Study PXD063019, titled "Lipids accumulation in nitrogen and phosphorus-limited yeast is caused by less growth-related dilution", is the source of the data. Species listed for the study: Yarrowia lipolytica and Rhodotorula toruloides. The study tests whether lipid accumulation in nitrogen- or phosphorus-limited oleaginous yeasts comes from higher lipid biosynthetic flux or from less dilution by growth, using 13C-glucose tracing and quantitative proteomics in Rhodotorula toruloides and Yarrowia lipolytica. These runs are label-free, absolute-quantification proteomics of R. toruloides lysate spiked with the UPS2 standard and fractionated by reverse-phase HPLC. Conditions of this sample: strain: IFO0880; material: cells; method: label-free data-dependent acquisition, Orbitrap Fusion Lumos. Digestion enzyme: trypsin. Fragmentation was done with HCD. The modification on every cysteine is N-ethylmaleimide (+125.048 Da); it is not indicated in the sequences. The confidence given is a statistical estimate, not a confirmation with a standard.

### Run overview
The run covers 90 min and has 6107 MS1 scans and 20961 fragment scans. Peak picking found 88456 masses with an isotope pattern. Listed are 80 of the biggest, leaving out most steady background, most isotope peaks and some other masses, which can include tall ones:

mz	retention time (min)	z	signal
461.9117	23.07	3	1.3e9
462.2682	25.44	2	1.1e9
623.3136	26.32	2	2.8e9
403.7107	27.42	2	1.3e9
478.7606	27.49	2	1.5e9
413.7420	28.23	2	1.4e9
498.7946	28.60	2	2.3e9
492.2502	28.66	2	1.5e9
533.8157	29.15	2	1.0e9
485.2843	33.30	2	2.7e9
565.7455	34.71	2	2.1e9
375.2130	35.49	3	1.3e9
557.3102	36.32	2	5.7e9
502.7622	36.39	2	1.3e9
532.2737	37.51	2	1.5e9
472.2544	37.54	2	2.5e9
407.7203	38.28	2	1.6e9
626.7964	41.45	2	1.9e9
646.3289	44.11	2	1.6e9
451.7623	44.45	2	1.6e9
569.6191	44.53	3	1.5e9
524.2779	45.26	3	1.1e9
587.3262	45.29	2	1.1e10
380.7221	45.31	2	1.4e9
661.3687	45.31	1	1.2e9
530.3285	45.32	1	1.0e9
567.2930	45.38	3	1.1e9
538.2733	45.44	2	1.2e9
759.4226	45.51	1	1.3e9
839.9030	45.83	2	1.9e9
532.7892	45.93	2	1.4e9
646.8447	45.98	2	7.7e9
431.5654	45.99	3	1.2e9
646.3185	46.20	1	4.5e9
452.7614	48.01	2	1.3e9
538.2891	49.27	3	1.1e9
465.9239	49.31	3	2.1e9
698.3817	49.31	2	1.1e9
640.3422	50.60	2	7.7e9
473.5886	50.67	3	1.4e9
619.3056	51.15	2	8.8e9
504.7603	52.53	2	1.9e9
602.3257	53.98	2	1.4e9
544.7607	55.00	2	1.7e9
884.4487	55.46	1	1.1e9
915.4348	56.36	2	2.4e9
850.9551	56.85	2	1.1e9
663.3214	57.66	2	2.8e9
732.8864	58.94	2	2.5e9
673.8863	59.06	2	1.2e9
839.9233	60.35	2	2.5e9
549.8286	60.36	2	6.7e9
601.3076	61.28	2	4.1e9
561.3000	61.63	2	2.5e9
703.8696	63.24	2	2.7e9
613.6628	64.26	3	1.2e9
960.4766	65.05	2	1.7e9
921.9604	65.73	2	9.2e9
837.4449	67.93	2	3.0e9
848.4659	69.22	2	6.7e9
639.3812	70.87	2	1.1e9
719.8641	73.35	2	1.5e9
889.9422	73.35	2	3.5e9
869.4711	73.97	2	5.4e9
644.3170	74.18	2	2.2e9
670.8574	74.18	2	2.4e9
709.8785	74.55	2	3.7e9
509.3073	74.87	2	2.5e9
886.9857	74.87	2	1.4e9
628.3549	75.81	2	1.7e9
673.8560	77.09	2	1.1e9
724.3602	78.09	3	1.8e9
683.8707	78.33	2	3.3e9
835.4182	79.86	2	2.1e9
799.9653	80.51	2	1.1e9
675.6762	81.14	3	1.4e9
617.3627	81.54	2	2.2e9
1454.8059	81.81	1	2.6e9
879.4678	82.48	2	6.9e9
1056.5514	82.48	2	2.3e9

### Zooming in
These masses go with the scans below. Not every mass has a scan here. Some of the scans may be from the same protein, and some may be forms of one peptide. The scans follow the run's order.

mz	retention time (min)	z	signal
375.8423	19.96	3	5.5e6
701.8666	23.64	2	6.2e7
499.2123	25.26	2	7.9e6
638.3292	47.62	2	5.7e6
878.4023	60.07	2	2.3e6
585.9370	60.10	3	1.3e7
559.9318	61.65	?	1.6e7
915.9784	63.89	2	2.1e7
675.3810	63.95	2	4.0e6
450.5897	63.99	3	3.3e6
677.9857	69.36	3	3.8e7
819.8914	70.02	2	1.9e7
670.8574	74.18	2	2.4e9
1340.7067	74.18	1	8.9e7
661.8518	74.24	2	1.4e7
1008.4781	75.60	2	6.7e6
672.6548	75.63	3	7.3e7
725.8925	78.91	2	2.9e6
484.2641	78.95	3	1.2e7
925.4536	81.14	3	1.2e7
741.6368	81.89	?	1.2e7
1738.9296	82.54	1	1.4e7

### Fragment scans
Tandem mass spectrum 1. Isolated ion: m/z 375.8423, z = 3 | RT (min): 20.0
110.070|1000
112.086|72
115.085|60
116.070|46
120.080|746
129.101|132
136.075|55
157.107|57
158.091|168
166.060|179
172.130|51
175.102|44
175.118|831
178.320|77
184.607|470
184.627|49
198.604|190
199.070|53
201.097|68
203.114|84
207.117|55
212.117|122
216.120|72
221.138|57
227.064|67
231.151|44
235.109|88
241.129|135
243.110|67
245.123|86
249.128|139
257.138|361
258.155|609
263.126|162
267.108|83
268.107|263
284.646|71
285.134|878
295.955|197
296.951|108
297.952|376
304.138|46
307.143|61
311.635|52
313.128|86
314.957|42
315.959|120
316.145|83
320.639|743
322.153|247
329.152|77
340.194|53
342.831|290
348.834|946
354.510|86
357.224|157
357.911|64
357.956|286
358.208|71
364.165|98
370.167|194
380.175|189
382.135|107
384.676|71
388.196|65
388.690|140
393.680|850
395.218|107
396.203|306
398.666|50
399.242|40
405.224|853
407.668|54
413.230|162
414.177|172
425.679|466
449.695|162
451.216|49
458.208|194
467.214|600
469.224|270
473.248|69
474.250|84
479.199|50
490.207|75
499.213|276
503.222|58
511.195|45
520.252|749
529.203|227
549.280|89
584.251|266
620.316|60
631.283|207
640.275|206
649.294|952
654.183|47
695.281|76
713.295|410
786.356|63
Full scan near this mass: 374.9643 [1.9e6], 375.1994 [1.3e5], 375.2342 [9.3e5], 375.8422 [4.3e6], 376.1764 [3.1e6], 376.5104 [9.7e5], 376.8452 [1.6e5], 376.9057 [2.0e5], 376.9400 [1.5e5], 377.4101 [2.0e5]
Best match: KFHEDFM[Oxidation]R
Assignment confidence: 0.99
Could also be: n/a
Fragment assignments:
110.070,immonium H
649.294,y5-CH4SO
285.134,internal-FH
405.224,y3-CH4SO
393.680,b6-H2O²⁺
175.118,y1
520.252,y4-CH4SO
120.080,immonium F
320.639,b5-NH3²⁺
258.155,b2-H2O
467.214,y7-CH4SO²⁺
425.679,y6²⁺
713.295,y5
257.138,internal-FH-CO
396.203,b3-NH3
499.213,y7²⁺
469.224,y3
584.251,y4
322.153,y2
529.203,internal-FHED
640.275,b5-NH3
370.167,p-NH3³⁺
198.604,b3-NH3²⁺
414.177,internal-FHE
158.091,y1-NH3
263.126,b4-NH3²⁺
413.230,b3
395.218,b3-H2O
382.135,internal-HED
354.510,p-CH4SO³⁺
267.108,internal-HE
329.152,b5²⁺
695.281,y5-H2O
490.207,y7-H2O²⁺
112.086,immonium R-NH3
786.356,b6-H2O
157.107,y1-H2O
207.117,b3²⁺

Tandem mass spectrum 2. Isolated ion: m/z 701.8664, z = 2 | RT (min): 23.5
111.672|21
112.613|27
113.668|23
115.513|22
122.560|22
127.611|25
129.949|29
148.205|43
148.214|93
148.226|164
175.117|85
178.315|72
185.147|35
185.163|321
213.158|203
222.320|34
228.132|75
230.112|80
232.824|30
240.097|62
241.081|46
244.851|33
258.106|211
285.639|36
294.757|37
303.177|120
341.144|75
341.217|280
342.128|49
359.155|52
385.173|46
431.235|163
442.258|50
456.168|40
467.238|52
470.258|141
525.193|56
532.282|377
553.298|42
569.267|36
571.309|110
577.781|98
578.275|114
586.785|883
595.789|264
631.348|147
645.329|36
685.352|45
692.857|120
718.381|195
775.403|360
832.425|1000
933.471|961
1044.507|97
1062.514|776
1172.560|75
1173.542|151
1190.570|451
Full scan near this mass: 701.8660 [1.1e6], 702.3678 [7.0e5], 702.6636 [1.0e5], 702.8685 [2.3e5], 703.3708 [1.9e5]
Best match: LVQETGGSVTQQR
Assignment confidence: 0.99
Could also be: n/a
Fragment assignments:
832.425,y8
933.471,y9
586.785,y11-H2O²⁺
1062.514,y10
1190.570,y11
532.282,y4
775.403,y7
185.163,a2
341.217,b3
595.789,y11²⁺
258.106,internal-QE
213.158,b2
718.381,y6
431.235,y3
1173.542,y11-NH3
631.348,y5
470.258,b4
692.857,p-H2O²⁺
303.177,y2
571.309,b5
1044.507,y10-H2O
175.117,y1
230.112,internal-TQ
228.132,internal-VQ
1172.560,y11-H2O
341.144,internal-QET-H2O
240.097,internal-QE-H2O
359.155,internal-QET
467.238,y9²⁺
685.352,b7
553.298,b5-H2O
645.329,y12²⁺

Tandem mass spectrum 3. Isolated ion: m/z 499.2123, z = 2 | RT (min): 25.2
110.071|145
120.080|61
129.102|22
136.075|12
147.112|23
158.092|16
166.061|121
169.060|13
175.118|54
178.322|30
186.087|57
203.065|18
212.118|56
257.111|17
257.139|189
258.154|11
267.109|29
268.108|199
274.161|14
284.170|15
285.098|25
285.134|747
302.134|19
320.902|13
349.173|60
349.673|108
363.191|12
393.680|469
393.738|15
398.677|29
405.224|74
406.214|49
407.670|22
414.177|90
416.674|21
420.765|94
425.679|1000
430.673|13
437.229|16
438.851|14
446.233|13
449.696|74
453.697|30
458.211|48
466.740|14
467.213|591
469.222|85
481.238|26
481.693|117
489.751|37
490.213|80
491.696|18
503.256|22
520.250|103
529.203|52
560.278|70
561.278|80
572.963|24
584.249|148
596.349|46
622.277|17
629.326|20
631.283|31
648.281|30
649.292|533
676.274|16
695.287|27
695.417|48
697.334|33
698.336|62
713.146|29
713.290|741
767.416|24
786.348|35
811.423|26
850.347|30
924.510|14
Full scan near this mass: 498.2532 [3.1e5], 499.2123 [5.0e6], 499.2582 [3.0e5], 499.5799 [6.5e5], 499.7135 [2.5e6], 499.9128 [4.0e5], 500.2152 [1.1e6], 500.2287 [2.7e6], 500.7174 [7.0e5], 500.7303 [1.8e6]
Against scan 1, the neutral mass is about 128.10 Da lighter. The peaks in common include scan 1's y1, y3, y4, y5 and y6²⁺. Shifted by that mass: that scan's b3 to 285.134 (b2 here).
Best match: FHEDFM[Oxidation]R
Assignment confidence: 0.99
Could also be: n/a
Fragment assignments:
425.679,y6²⁺
285.134,b2
713.290,y5
467.213,p-CH4SO²⁺
649.292,y5-CH4SO
393.680,y6-CH4SO²⁺
257.139,a2
584.249,y4
110.071,immonium H
520.250,y4-CH4SO
414.177,b3
469.222,y3
405.224,y3-CH4SO
120.080,immonium F
175.118,y1
529.203,b4
786.348,y6-CH4SO
850.347,y6
648.281,a5
267.109,internal-HE
695.287,y5-H2O
416.674,y6-H2O²⁺
158.092,y1-NH3
676.274,b5
258.154,y2-CH4SO

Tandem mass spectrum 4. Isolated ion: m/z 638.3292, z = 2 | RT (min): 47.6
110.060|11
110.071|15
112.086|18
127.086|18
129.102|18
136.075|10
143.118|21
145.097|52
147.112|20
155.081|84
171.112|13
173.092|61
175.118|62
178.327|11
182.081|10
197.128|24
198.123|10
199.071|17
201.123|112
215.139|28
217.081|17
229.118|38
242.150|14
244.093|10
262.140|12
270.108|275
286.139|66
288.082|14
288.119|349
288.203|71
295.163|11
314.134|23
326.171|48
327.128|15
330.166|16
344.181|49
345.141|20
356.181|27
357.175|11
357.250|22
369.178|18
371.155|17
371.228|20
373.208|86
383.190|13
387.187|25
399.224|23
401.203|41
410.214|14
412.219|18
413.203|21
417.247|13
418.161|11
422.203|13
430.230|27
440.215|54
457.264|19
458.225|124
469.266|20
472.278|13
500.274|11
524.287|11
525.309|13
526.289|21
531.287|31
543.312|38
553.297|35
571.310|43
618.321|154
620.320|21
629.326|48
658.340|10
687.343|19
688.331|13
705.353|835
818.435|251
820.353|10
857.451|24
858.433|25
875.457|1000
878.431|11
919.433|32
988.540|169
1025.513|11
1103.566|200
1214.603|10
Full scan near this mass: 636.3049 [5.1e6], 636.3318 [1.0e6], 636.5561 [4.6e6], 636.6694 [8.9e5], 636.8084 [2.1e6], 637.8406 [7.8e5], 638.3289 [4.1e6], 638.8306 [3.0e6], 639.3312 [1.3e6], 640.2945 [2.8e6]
Best match: ATDLGISSNELR
Assignment confidence: 0.99
Could also be: n/a
Fragment assignments:
875.457,y8
705.353,y6
288.119,b3
270.108,b3-H2O
818.435,y7
1103.566,y10
988.540,y9
618.321,y5
458.225,b5
201.123,internal-IS
373.208,a4
155.081,b2-H2O
288.203,y2
286.139,internal-DLG
175.118,y1
173.092,b2
440.215,b5-H2O
145.097,a2
629.326,p-H2O²⁺
571.310,b6
401.203,b4
229.118,internal-DL
543.312,a6
553.297,b6-H2O
531.287,y4
430.230,a5
858.433,y8-NH3
387.187,internal-TDLG
857.451,y8-H2O
399.224,internal-DLGI
143.118,internal-LG-CO
371.228,internal-LGIS
687.343,y6-H2O
112.086,immonium R-NH3
217.081,internal-TD
199.071,internal-TD-H2O
330.166,internal-TDL
417.247,y3
688.331,y6-NH3
171.112,internal-LG
383.190,b4-H2O
357.175,internal-NEL
244.093,internal-NE
658.340,b7

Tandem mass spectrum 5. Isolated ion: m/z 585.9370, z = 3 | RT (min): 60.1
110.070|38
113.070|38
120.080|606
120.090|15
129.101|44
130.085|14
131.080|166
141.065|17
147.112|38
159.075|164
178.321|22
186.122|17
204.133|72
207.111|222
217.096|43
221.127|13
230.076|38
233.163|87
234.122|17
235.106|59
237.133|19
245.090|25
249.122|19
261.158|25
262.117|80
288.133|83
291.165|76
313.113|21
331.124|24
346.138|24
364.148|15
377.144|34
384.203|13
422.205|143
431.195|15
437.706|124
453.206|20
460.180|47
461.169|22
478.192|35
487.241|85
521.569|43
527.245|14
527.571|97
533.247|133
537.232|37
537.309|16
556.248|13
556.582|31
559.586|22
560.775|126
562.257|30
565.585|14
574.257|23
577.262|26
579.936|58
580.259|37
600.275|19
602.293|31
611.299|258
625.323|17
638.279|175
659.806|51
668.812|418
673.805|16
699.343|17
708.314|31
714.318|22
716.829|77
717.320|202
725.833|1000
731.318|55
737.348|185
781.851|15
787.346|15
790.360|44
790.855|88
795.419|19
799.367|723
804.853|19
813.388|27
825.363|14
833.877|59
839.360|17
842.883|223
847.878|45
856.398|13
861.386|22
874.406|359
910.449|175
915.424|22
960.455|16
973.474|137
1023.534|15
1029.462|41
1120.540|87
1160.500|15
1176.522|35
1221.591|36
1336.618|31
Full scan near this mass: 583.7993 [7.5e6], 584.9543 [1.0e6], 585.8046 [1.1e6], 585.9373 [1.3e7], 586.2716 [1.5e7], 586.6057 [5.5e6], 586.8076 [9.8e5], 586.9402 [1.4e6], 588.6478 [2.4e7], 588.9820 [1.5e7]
Best match: ASFNDTFVHVTDMSGK
Assignment confidence: 0.99
Could also be: n/a
Fragment assignments:
725.833,y13²⁺
799.367,y14²⁺
120.080,immonium F
668.812,y12²⁺
874.406,y8
611.299,y11²⁺
842.883,y15²⁺
207.111,internal-SF-CO
717.320,y13-NH3²⁺
737.348,y7
638.279,y6
131.080,a2
159.075,b2
422.205,y4
973.474,y9
533.247,y14³⁺
560.775,y10²⁺
437.706,y8²⁺
790.855,y14-NH3²⁺
1120.540,y10
487.241,y9²⁺
288.133,b3-H2O
262.117,internal-FN
716.829,y13-H2O²⁺
291.165,y3
204.133,y2
235.106,internal-SF
833.877,y15-H2O²⁺
579.936,p-H2O³⁺
659.806,y12-H2O²⁺
790.360,y14-H2O²⁺
129.101,y1-H2O
217.096,internal-SF-H2O
110.070,immonium H
230.076,internal-ND
147.112,y1
537.232,y5
580.259,p-NH3³⁺
1221.591,y11
478.192,internal-FNDT
377.144,internal-FND
602.293,y11-H2O²⁺
1336.618,y12
562.257,y15³⁺
331.124,internal-NDT
346.138,internal-DTF-H2O
313.113,internal-NDT-H2O
453.206,internal-HVTD
237.133,internal-VH
249.122,internal-TF
141.065,b2-H2O
186.122,y2-H2O
234.122,internal-FN-CO
364.148,internal-DTF
130.085,y1-NH3
221.127,internal-TF-CO
384.203,internal-FVH
856.398,y8-H2O

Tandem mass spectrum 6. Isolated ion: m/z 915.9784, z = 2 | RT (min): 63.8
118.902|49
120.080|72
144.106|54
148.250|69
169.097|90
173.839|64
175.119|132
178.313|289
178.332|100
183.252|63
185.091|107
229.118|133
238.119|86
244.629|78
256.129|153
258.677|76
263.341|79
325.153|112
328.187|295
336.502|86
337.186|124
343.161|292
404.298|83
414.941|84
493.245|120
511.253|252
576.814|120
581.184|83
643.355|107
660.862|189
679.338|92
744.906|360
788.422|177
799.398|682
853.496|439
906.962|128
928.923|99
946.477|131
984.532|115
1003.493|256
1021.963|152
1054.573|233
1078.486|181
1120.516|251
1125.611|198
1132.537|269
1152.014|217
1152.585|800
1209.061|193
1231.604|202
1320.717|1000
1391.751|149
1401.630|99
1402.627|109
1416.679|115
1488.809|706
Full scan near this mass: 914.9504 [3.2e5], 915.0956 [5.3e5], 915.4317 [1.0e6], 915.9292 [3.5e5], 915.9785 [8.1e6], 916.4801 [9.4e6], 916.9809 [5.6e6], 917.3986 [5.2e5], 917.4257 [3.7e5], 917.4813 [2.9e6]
Best match: SPASPAPAPAMPLPSGLNR
Assignment confidence: 0.99
Could also be: n/a
Fragment assignments:
1320.717,y13
1488.809,y15
853.496,y8
744.906,y15²⁺
343.161,b4
511.253,b6
660.862,y13²⁺
788.422,y16²⁺
256.129,b3
1391.751,y14
175.119,y1
906.962,p-H2O²⁺
337.186,internal-PAPA
493.245,b6-H2O
576.814,y11²⁺
984.532,y9
325.153,b4-H2O
185.091,b2
643.355,y6
679.338,b8
169.097,internal-PA
238.119,b3-H2O

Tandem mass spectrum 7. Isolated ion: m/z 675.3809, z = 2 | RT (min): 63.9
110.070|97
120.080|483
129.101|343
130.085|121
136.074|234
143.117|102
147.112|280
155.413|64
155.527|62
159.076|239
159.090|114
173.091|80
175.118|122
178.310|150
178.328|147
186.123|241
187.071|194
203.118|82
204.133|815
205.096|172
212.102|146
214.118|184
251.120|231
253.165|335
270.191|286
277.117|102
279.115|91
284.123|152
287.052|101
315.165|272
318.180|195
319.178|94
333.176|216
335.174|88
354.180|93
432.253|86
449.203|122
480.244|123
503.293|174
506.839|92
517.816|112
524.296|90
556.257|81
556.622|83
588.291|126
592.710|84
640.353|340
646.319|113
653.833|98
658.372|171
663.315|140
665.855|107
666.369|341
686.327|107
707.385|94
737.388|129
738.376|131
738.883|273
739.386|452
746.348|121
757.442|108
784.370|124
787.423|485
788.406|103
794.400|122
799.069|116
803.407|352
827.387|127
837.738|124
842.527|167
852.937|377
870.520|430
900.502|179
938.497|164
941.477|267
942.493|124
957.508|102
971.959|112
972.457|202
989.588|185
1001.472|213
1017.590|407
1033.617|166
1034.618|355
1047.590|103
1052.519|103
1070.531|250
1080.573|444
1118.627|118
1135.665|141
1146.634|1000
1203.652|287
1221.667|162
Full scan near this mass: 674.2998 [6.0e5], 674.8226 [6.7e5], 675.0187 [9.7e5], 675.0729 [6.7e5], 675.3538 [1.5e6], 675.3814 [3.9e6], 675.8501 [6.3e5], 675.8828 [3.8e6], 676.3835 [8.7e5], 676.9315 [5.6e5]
Best match: LRPFVGSIFEGK
Assignment confidence: 0.99
Could also be: n/a
Fragment assignments:
1146.634,b10
204.133,y2
120.080,immonium F
1080.573,y10
870.520,b8
1017.590,b9
129.101,y1-H2O
666.369,p-H2O²⁺
253.165,b2-NH3
1203.652,b11
270.191,b2
147.112,y1
315.165,y3-H2O
186.123,y2-H2O
333.176,y3
989.588,a9
842.527,a8
737.388,y7
480.244,y4
130.085,y1-NH3
757.442,b7
Another precursor seems to contribute: ATEFLFHAISGR/2 at m/z 674.85, with b2 173.091, y1 175.118, b4 449.203, y5 503.293, y6 640.353, y7 787.423, y8 900.502

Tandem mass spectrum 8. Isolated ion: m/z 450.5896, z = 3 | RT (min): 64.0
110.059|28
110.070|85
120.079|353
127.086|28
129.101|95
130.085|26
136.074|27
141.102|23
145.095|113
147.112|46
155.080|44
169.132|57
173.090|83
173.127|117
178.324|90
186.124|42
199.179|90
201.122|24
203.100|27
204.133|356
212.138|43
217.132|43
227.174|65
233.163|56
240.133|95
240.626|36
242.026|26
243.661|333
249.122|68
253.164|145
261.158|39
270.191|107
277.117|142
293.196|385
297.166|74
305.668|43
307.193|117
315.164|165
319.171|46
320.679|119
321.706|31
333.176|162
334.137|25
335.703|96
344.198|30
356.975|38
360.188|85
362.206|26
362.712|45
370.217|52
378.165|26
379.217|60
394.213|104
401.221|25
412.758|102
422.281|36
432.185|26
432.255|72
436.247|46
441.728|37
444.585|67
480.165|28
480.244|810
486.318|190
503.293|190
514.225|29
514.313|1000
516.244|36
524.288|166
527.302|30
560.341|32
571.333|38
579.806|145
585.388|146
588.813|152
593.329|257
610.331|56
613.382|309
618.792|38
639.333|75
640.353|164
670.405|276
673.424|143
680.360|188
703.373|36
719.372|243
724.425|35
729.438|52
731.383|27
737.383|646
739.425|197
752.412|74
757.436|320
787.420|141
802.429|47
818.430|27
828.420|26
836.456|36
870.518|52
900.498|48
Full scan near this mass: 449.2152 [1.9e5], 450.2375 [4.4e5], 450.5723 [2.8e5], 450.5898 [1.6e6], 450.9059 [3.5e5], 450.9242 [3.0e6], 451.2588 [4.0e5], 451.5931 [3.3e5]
The same neutral mass as scan 7, at another charge and at about the same time. The peaks in common include that scan's b2, b7, b8, y1, y2, y3, y4 and y7.
Best match: LRPFVGSIFEGK
Assignment confidence: 0.99
Could also be: n/a
Fragment assignments:
514.313,b4
480.244,y4
737.383,y7
204.133,y2
120.079,immonium F
757.436,b7
613.382,b5
670.405,b6
593.329,y5
719.372,y7-H2O
739.425,b7-H2O
486.318,a4
680.360,y6
315.164,y3-H2O
333.176,y3
585.388,a5
253.164,b2-NH3
277.117,internal-FE
173.127,internal-SI-CO
307.193,b5²⁺
270.191,b2
335.703,b6²⁺
129.101,y1-H2O
360.188,y7-H2O²⁺
297.166,y5²⁺
249.122,internal-FE-CO
444.585,p-H2O³⁺
379.217,b7²⁺
233.163,internal-IF-CO
610.331,y11-NH3²⁺
370.217,b7-H2O²⁺
729.438,a7
870.518,b8
147.112,y1
186.124,y2-H2O
261.158,internal-IF
836.456,y8
240.626,y4²⁺
344.198,internal-PFV
127.086,b2-NH3²⁺
818.430,y8-H2O
130.085,y1-NH3
334.137,internal-FEG
401.221,internal-PFVG
201.122,internal-SI
Another precursor seems to contribute: ATEFLFHAISGR/3 at m/z 450.24, with b2 173.090, y3 319.171, y4 432.255, y5 503.293, y6 640.353, y7 787.420, y8 900.498

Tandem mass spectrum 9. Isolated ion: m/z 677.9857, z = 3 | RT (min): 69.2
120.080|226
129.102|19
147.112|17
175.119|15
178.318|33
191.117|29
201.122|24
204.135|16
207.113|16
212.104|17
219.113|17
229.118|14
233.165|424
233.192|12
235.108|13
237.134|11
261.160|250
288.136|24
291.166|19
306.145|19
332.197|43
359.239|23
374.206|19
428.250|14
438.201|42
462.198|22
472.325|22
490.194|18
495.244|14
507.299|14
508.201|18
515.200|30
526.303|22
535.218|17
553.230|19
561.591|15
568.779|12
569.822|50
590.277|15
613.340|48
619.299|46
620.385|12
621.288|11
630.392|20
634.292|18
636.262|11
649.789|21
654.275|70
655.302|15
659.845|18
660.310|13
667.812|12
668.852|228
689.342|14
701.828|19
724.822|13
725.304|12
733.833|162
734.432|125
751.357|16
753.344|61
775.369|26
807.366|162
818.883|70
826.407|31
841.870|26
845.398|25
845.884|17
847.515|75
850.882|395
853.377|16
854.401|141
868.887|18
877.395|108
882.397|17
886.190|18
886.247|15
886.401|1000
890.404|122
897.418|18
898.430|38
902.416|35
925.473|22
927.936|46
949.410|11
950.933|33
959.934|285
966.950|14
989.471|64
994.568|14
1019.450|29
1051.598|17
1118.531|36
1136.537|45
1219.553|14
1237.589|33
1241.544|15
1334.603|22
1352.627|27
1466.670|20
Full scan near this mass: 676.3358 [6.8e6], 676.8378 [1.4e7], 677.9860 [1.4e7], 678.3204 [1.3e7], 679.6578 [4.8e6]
Compared with scan 5, the neutral mass is about 276.15 Da heavier. Shared peaks include scan 5's y1, y2 and y3.
Best match: IFASFNDTFVHVTDM[Oxidation]SGK
Assignment confidence: 0.99
Could also be: n/a
Fragment assignments:
886.401,y16²⁺
233.165,a2
850.882,y15²⁺
959.934,y17²⁺
261.160,b2
120.080,immonium F
733.833,y13²⁺
807.366,y14²⁺
854.401,y16-CH4SO²⁺
890.404,y8
877.395,y16-H2O²⁺
654.275,y6
818.883,y15-CH4SO²⁺
989.471,y9
753.344,y7
619.299,y11²⁺
927.936,y17-CH4SO²⁺
1136.537,y10
332.197,b3
438.201,y4
1118.531,y10-H2O
950.933,y17-H2O²⁺
1237.589,y11
826.407,y8-CH4SO
191.117,internal-FA-CO
1352.627,y12
841.870,y15-H2O²⁺
775.369,y14-CH4SO²⁺
288.136,internal-FAS-H2O
201.122,internal-VT
1334.603,y12-H2O
925.473,y9-CH4SO
1466.670,y13
291.166,y3
553.230,y5
374.206,y4-CH4SO
306.145,internal-FAS
129.102,y1-H2O
535.218,y5-H2O
219.113,internal-FA
147.112,y1
207.113,internal-SF-CO
204.135,y2
590.277,y6-CH4SO
495.244,y9²⁺
689.342,y7-CH4SO
235.108,internal-SF
724.822,y13-H2O²⁺
568.779,y10²⁺
667.812,y12-H2O²⁺
237.134,internal-VH
636.262,y6-H2O

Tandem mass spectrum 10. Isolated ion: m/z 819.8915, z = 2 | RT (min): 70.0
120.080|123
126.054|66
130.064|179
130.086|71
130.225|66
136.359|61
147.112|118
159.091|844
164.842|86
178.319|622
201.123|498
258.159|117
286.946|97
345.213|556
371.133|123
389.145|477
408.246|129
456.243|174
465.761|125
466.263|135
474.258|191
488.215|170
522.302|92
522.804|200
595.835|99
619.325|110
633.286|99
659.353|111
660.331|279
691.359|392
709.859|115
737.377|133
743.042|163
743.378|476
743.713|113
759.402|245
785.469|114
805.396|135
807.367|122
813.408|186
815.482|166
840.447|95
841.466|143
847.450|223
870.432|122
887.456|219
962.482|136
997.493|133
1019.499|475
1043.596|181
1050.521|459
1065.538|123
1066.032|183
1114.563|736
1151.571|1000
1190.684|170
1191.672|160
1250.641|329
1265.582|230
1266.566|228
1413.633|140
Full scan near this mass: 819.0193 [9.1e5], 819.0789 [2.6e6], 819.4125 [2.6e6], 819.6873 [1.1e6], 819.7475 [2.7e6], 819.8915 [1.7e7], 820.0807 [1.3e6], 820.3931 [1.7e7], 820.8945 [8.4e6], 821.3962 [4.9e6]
Best match: SDWVTYQVWEPTK
Assignment confidence: 0.99
Could also be: n/a
Fragment assignments:
1151.571,y9
159.091,immonium W
345.213,y3
389.145,b3
1050.521,y8
1250.641,y10
660.331,y5
759.402,y6
887.456,y7
474.258,y4
456.243,y4-H2O
488.215,b4
371.133,b3-H2O
870.432,y7-NH3
147.112,y1
709.859,y11-H2O²⁺
130.086,y1-NH3

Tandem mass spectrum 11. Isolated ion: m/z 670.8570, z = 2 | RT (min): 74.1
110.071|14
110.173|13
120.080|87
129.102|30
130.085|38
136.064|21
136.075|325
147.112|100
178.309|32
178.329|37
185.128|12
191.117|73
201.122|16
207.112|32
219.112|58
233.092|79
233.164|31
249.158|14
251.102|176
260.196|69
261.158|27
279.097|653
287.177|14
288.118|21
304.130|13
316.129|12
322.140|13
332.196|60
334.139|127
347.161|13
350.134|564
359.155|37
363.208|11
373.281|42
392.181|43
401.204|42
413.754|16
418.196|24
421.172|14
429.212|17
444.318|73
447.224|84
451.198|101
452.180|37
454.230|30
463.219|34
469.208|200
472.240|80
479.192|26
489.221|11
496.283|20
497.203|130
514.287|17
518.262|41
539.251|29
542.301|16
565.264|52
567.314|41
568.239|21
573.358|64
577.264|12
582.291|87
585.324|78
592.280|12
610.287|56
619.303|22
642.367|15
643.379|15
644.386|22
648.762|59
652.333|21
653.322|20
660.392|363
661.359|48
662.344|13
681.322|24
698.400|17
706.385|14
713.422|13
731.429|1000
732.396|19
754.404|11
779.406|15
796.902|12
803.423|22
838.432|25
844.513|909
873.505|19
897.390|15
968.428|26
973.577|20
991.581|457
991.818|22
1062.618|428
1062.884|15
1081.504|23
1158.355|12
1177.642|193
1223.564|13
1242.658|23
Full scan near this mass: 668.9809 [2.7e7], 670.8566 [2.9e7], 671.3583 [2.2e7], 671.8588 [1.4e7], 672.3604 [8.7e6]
Best match: YDAFLASEALIK
Assignment confidence: 0.99
Could also be: n/a
Fragment assignments:
731.429,y7
844.513,y8
279.097,b2
350.134,b3
991.581,y9
1062.618,y10
660.392,y6
136.075,immonium Y
469.208,a4
1177.642,y11
251.102,a2
497.203,b4
334.139,internal-DAF
147.112,y1
120.080,immonium F
582.291,a5
447.224,internal-DAFL
191.117,internal-AF-CO
444.318,y4
260.196,y2
573.358,y5
332.196,internal-AFL
219.112,internal-AF
610.287,b5
401.204,internal-LASE
373.281,y3
130.085,y1-NH3
359.155,internal-ASEA
233.164,internal-FL-CO
129.102,y1-H2O
261.158,internal-FL
968.428,b9
479.192,b4-H2O
681.322,b6
288.118,internal-ASE
973.577,y9-H2O
413.754,y8-H2O²⁺
897.390,b8
322.140,a3
713.422,y7-H2O
662.344,p-NH3²⁺
592.280,b5-H2O
185.128,internal-LA

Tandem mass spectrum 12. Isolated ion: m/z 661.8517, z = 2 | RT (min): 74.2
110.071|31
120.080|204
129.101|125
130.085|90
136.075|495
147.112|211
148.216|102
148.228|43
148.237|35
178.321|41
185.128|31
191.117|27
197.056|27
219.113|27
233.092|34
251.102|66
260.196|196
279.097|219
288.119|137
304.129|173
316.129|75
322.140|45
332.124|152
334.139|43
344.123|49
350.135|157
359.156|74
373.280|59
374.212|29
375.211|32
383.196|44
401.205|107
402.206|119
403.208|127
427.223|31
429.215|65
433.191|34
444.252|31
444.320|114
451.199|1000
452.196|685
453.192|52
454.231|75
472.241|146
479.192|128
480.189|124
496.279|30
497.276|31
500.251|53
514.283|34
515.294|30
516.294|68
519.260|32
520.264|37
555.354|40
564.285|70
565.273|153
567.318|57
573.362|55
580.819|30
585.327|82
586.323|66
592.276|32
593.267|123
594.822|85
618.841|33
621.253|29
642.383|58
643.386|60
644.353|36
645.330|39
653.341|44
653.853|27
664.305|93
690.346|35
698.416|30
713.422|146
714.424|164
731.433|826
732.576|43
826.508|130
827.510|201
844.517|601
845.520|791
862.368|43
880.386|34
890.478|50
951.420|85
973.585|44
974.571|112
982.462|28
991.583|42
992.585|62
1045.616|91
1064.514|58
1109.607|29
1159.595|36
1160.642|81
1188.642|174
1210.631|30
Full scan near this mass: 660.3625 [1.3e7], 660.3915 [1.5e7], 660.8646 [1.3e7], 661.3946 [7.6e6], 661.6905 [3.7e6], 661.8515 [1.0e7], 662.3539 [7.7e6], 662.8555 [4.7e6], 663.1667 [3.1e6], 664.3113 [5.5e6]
Best match: no confident match

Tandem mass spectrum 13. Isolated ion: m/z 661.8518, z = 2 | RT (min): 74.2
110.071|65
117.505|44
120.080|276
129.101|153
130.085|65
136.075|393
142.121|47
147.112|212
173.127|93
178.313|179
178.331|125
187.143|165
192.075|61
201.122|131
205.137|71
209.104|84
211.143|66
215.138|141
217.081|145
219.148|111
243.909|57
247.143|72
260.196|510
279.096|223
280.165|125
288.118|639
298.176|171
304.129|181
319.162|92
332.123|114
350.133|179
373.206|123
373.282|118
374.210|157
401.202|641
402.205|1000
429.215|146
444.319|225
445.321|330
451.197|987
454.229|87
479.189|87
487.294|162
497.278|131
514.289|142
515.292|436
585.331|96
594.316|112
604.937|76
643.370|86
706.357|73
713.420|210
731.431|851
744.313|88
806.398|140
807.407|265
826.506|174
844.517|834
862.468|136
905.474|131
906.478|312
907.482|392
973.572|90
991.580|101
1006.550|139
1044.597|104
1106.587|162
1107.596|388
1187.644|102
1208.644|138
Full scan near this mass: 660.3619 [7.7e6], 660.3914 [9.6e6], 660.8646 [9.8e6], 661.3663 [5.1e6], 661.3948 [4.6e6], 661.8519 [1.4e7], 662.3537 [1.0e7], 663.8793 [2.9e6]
Best match: not identified

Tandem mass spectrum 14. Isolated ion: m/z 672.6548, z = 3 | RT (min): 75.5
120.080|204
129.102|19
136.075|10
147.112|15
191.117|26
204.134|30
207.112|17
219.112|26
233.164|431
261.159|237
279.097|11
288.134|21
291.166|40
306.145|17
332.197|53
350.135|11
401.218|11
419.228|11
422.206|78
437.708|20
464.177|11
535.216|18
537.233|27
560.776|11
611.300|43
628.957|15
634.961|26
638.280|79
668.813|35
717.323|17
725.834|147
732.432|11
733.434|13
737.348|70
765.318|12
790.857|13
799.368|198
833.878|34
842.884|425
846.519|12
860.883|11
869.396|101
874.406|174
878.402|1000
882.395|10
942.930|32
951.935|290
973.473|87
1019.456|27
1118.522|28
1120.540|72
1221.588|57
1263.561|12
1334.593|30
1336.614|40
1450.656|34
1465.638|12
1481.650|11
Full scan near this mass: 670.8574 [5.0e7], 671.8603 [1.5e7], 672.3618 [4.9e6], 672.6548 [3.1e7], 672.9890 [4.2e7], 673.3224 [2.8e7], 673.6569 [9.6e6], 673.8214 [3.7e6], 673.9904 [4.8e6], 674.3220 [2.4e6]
Compared with scan 9, the neutral mass is about 15.99 Da lighter. Recurring here: scan 9's b2, b3, y1, y2 and y3. Shifted by that mass: that scan's y4 to 422.206, y5 to 537.233, y6 to 638.280, y7 to 737.348, y8 to 874.406.
Best match: IFASFNDTFVHVTDMSGK
Assignment confidence: 0.99
Could also be: n/a
Fragment assignments:
878.402,y16²⁺
233.164,a2
842.884,y15²⁺
951.935,y17²⁺
261.159,b2
120.080,immonium F
799.368,y14²⁺
874.406,y8
725.834,y13²⁺
869.396,y16-H2O²⁺
973.473,y9
638.280,y6
422.206,y4
1120.540,y10
737.348,y7
1221.588,y11
332.197,b3
611.300,y11²⁺
291.166,y3
1336.614,y12
668.813,y12²⁺
833.878,y15-H2O²⁺
1450.656,y13
942.930,y17-H2O²⁺
204.134,y2
537.233,y5
219.112,internal-FA
634.961,y17³⁺
191.117,internal-FA-CO
288.134,internal-FAS-H2O
437.708,y8²⁺
129.102,y1-H2O
306.145,internal-FAS
717.323,y13-NH3²⁺
147.112,y1
790.857,y14-NH3²⁺
464.177,internal-SFND
560.776,y10²⁺
419.228,b4
401.218,b4-H2O

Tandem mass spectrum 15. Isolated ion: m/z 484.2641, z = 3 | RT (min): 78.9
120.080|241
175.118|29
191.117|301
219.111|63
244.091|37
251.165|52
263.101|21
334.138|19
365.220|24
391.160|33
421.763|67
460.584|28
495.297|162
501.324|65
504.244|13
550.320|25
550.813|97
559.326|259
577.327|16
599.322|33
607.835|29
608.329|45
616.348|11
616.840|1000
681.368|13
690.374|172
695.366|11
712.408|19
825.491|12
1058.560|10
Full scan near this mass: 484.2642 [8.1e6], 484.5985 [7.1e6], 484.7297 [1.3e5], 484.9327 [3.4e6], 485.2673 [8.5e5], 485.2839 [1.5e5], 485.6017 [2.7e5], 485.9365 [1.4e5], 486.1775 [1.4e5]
Best match: AFDQFLLDLGRR
Assignment confidence: 0.99
Could also be: n/a
Fragment assignments:
616.840,y10²⁺
191.117,a2
559.326,y9²⁺
120.080,immonium F
690.374,y11²⁺
495.297,y8²⁺
550.813,y9-NH3²⁺
421.763,y7²⁺
501.324,y4
219.111,b2
251.165,y4²⁺
608.329,y10-NH3²⁺
244.091,internal-DQ
599.322,y5-NH3
391.160,internal-FDQ
175.118,y1
607.835,y10-H2O²⁺
460.584,y11³⁺
550.320,y9-H2O²⁺
365.220,y6²⁺
263.101,internal-FD
334.138,b3
712.408,y6-NH3
504.244,internal-DQFL
681.368,y11-H2O²⁺
825.491,y7-NH3
616.348,y5

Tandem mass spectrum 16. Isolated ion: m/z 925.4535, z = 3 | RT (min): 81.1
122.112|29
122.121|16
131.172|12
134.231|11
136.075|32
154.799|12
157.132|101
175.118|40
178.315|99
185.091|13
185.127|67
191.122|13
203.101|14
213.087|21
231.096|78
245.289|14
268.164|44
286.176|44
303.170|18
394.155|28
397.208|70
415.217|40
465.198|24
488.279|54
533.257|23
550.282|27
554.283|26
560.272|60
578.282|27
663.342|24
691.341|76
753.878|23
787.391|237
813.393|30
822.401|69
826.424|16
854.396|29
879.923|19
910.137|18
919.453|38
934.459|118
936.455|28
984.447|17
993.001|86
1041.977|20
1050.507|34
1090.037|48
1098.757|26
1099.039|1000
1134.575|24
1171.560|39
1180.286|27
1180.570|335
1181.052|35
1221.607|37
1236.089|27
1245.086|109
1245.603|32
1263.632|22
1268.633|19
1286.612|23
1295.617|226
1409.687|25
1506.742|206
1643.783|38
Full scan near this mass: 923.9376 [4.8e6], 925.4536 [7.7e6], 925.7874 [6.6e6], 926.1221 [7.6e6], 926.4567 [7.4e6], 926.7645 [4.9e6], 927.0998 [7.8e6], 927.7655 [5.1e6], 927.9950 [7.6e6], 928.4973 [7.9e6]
Best match: ALTEYPDLLDHPSTSSIFPSDAIER
Assignment confidence: 0.99
Could also be: n/a
Fragment assignments:
1099.039,y20²⁺
1180.570,y21²⁺
787.391,y7
1295.617,y23²⁺
1506.742,y14
934.459,y8
1245.086,y22²⁺
157.132,a2
993.001,y18²⁺
231.096,internal-TE
691.341,internal-PDLLDH
397.208,b4-H2O
822.401,y15²⁺
185.127,b2
560.272,b5-H2O
488.279,y4
1090.037,y20-H2O²⁺
268.164,b3-H2O
286.176,b3
175.118,y1
415.217,b4
1171.560,y21-H2O²⁺
919.453,p-H2O³⁺
1643.783,y15
1221.607,y11
1050.507,y19²⁺
136.075,immonium Y
813.393,y15-H2O²⁺
936.455,y17²⁺
550.282,a5
1236.089,b23²⁺
578.282,b5
554.283,internal-PDLLD
1409.687,y13
1134.575,y10
753.878,y14²⁺
1286.612,y23-H2O²⁺
213.087,internal-PD
879.923,y16²⁺
1268.633,b11
203.101,internal-TE-CO
185.091,internal-PS

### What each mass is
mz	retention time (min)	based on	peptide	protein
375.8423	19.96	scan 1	KFHEDFM[Oxidation]R	Glutamate pyruvate transaminase (A0A0K3CM97)
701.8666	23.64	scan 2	LVQETGGSVTQQR	Lysophospholipase (A0A0K3CDG8)
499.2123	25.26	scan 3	FHEDFM[Oxidation]R	Glutamate pyruvate transaminase (A0A0K3CM97)
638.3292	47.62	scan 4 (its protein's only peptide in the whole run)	ATDLGISSNELR	BY PROTMAP: gi|472581655|gb|EMS19378.1| Frequency clock protein [Rhodosporidium toruloides NP11] gi|647398382|emb|CDR42241.1| RHTO0S06e11408g1_1 [Rhodosporidium toruloides] (A0A0K3CGP7) (rests on one peptide)
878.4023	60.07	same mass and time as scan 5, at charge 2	ASFNDTFVHVTDMSGK	Ribosomal protein S11-domain containing protein (A0A2T0AJK2)
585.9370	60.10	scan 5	ASFNDTFVHVTDMSGK	Ribosomal protein S11-domain containing protein (A0A2T0AJK2)
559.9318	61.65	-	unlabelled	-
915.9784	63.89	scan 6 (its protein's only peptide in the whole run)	SPASPAPAPAMPLPSGLNR	FGENESH: predicted gene_5.276 protein (A0A0K3CEA1) (rests on one peptide)
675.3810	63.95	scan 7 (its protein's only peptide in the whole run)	LRPFVGSIFEGK	ubiquitinyl hydrolase 1 (A0A0K3C824) (rests on one peptide)
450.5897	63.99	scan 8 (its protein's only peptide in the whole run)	LRPFVGSIFEGK	ubiquitinyl hydrolase 1 (A0A0K3C824) (rests on one peptide)
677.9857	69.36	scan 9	IFASFNDTFVHVTDM[Oxidation]SGK	Ribosomal protein S11-domain containing protein (A0A2T0AJK2)
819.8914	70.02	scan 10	SDWVTYQVWEPTK	Lysophospholipase (A0A0K3CDG8)
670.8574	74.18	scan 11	YDAFLASEALIK	Ribosomal protein (A0A061AI54)
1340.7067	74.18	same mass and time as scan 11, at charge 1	YDAFLASEALIK	Ribosomal protein (A0A061AI54)
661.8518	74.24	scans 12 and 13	unlabelled	-
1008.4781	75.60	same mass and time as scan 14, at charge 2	IFASFNDTFVHVTDMSGK	Ribosomal protein S11-domain containing protein (A0A2T0AJK2)
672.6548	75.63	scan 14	IFASFNDTFVHVTDMSGK	Ribosomal protein S11-domain containing protein (A0A2T0AJK2)
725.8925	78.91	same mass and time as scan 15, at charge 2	AFDQFLLDLGRR	BY PROTMAP: gi|472587995|gb|EMS25491.1| mitochondrial ribosomal small-subunit protein Mrp51 [Rhodosporidium toruloides NP11] gi|647401502|emb|CDR47792.1| RHTO0S15e01926g1_1 [Rhodosporidium toruloides] (A0A0K3CHU2)
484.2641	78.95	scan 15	AFDQFLLDLGRR	BY PROTMAP: gi|472587995|gb|EMS25491.1| mitochondrial ribosomal small-subunit protein Mrp51 [Rhodosporidium toruloides NP11] gi|647401502|emb|CDR47792.1| RHTO0S15e01926g1_1 [Rhodosporidium toruloides] (A0A0K3CHU2)
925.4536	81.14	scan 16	ALTEYPDLLDHPSTSSIFPSDAIER	Glutamate pyruvate transaminase (A0A0K3CM97)
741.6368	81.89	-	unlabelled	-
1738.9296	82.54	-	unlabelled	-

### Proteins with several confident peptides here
- Scans 1, 3 and 16: 3 peptides of Glutamate pyruvate transaminase (FGENESH: predicted gene_10.293, A0A0K3CM97). These scans cover residues 125-149 and 521-528 of its 531 residues.
- Scans 2 and 10: 2 peptides of Lysophospholipase (FGENESH: predicted gene_5.359, A0A0K3CDG8). These scans cover residues 71-83 and 161-173 of its 374 residues.
- Scans 5, 9 and 14: 2 peptides of Ribosomal protein S11-domain containing protein (AAT19DRAFT_9265, A0A2T0AJK2). These scans cover residues 66-83 of its 184 residues.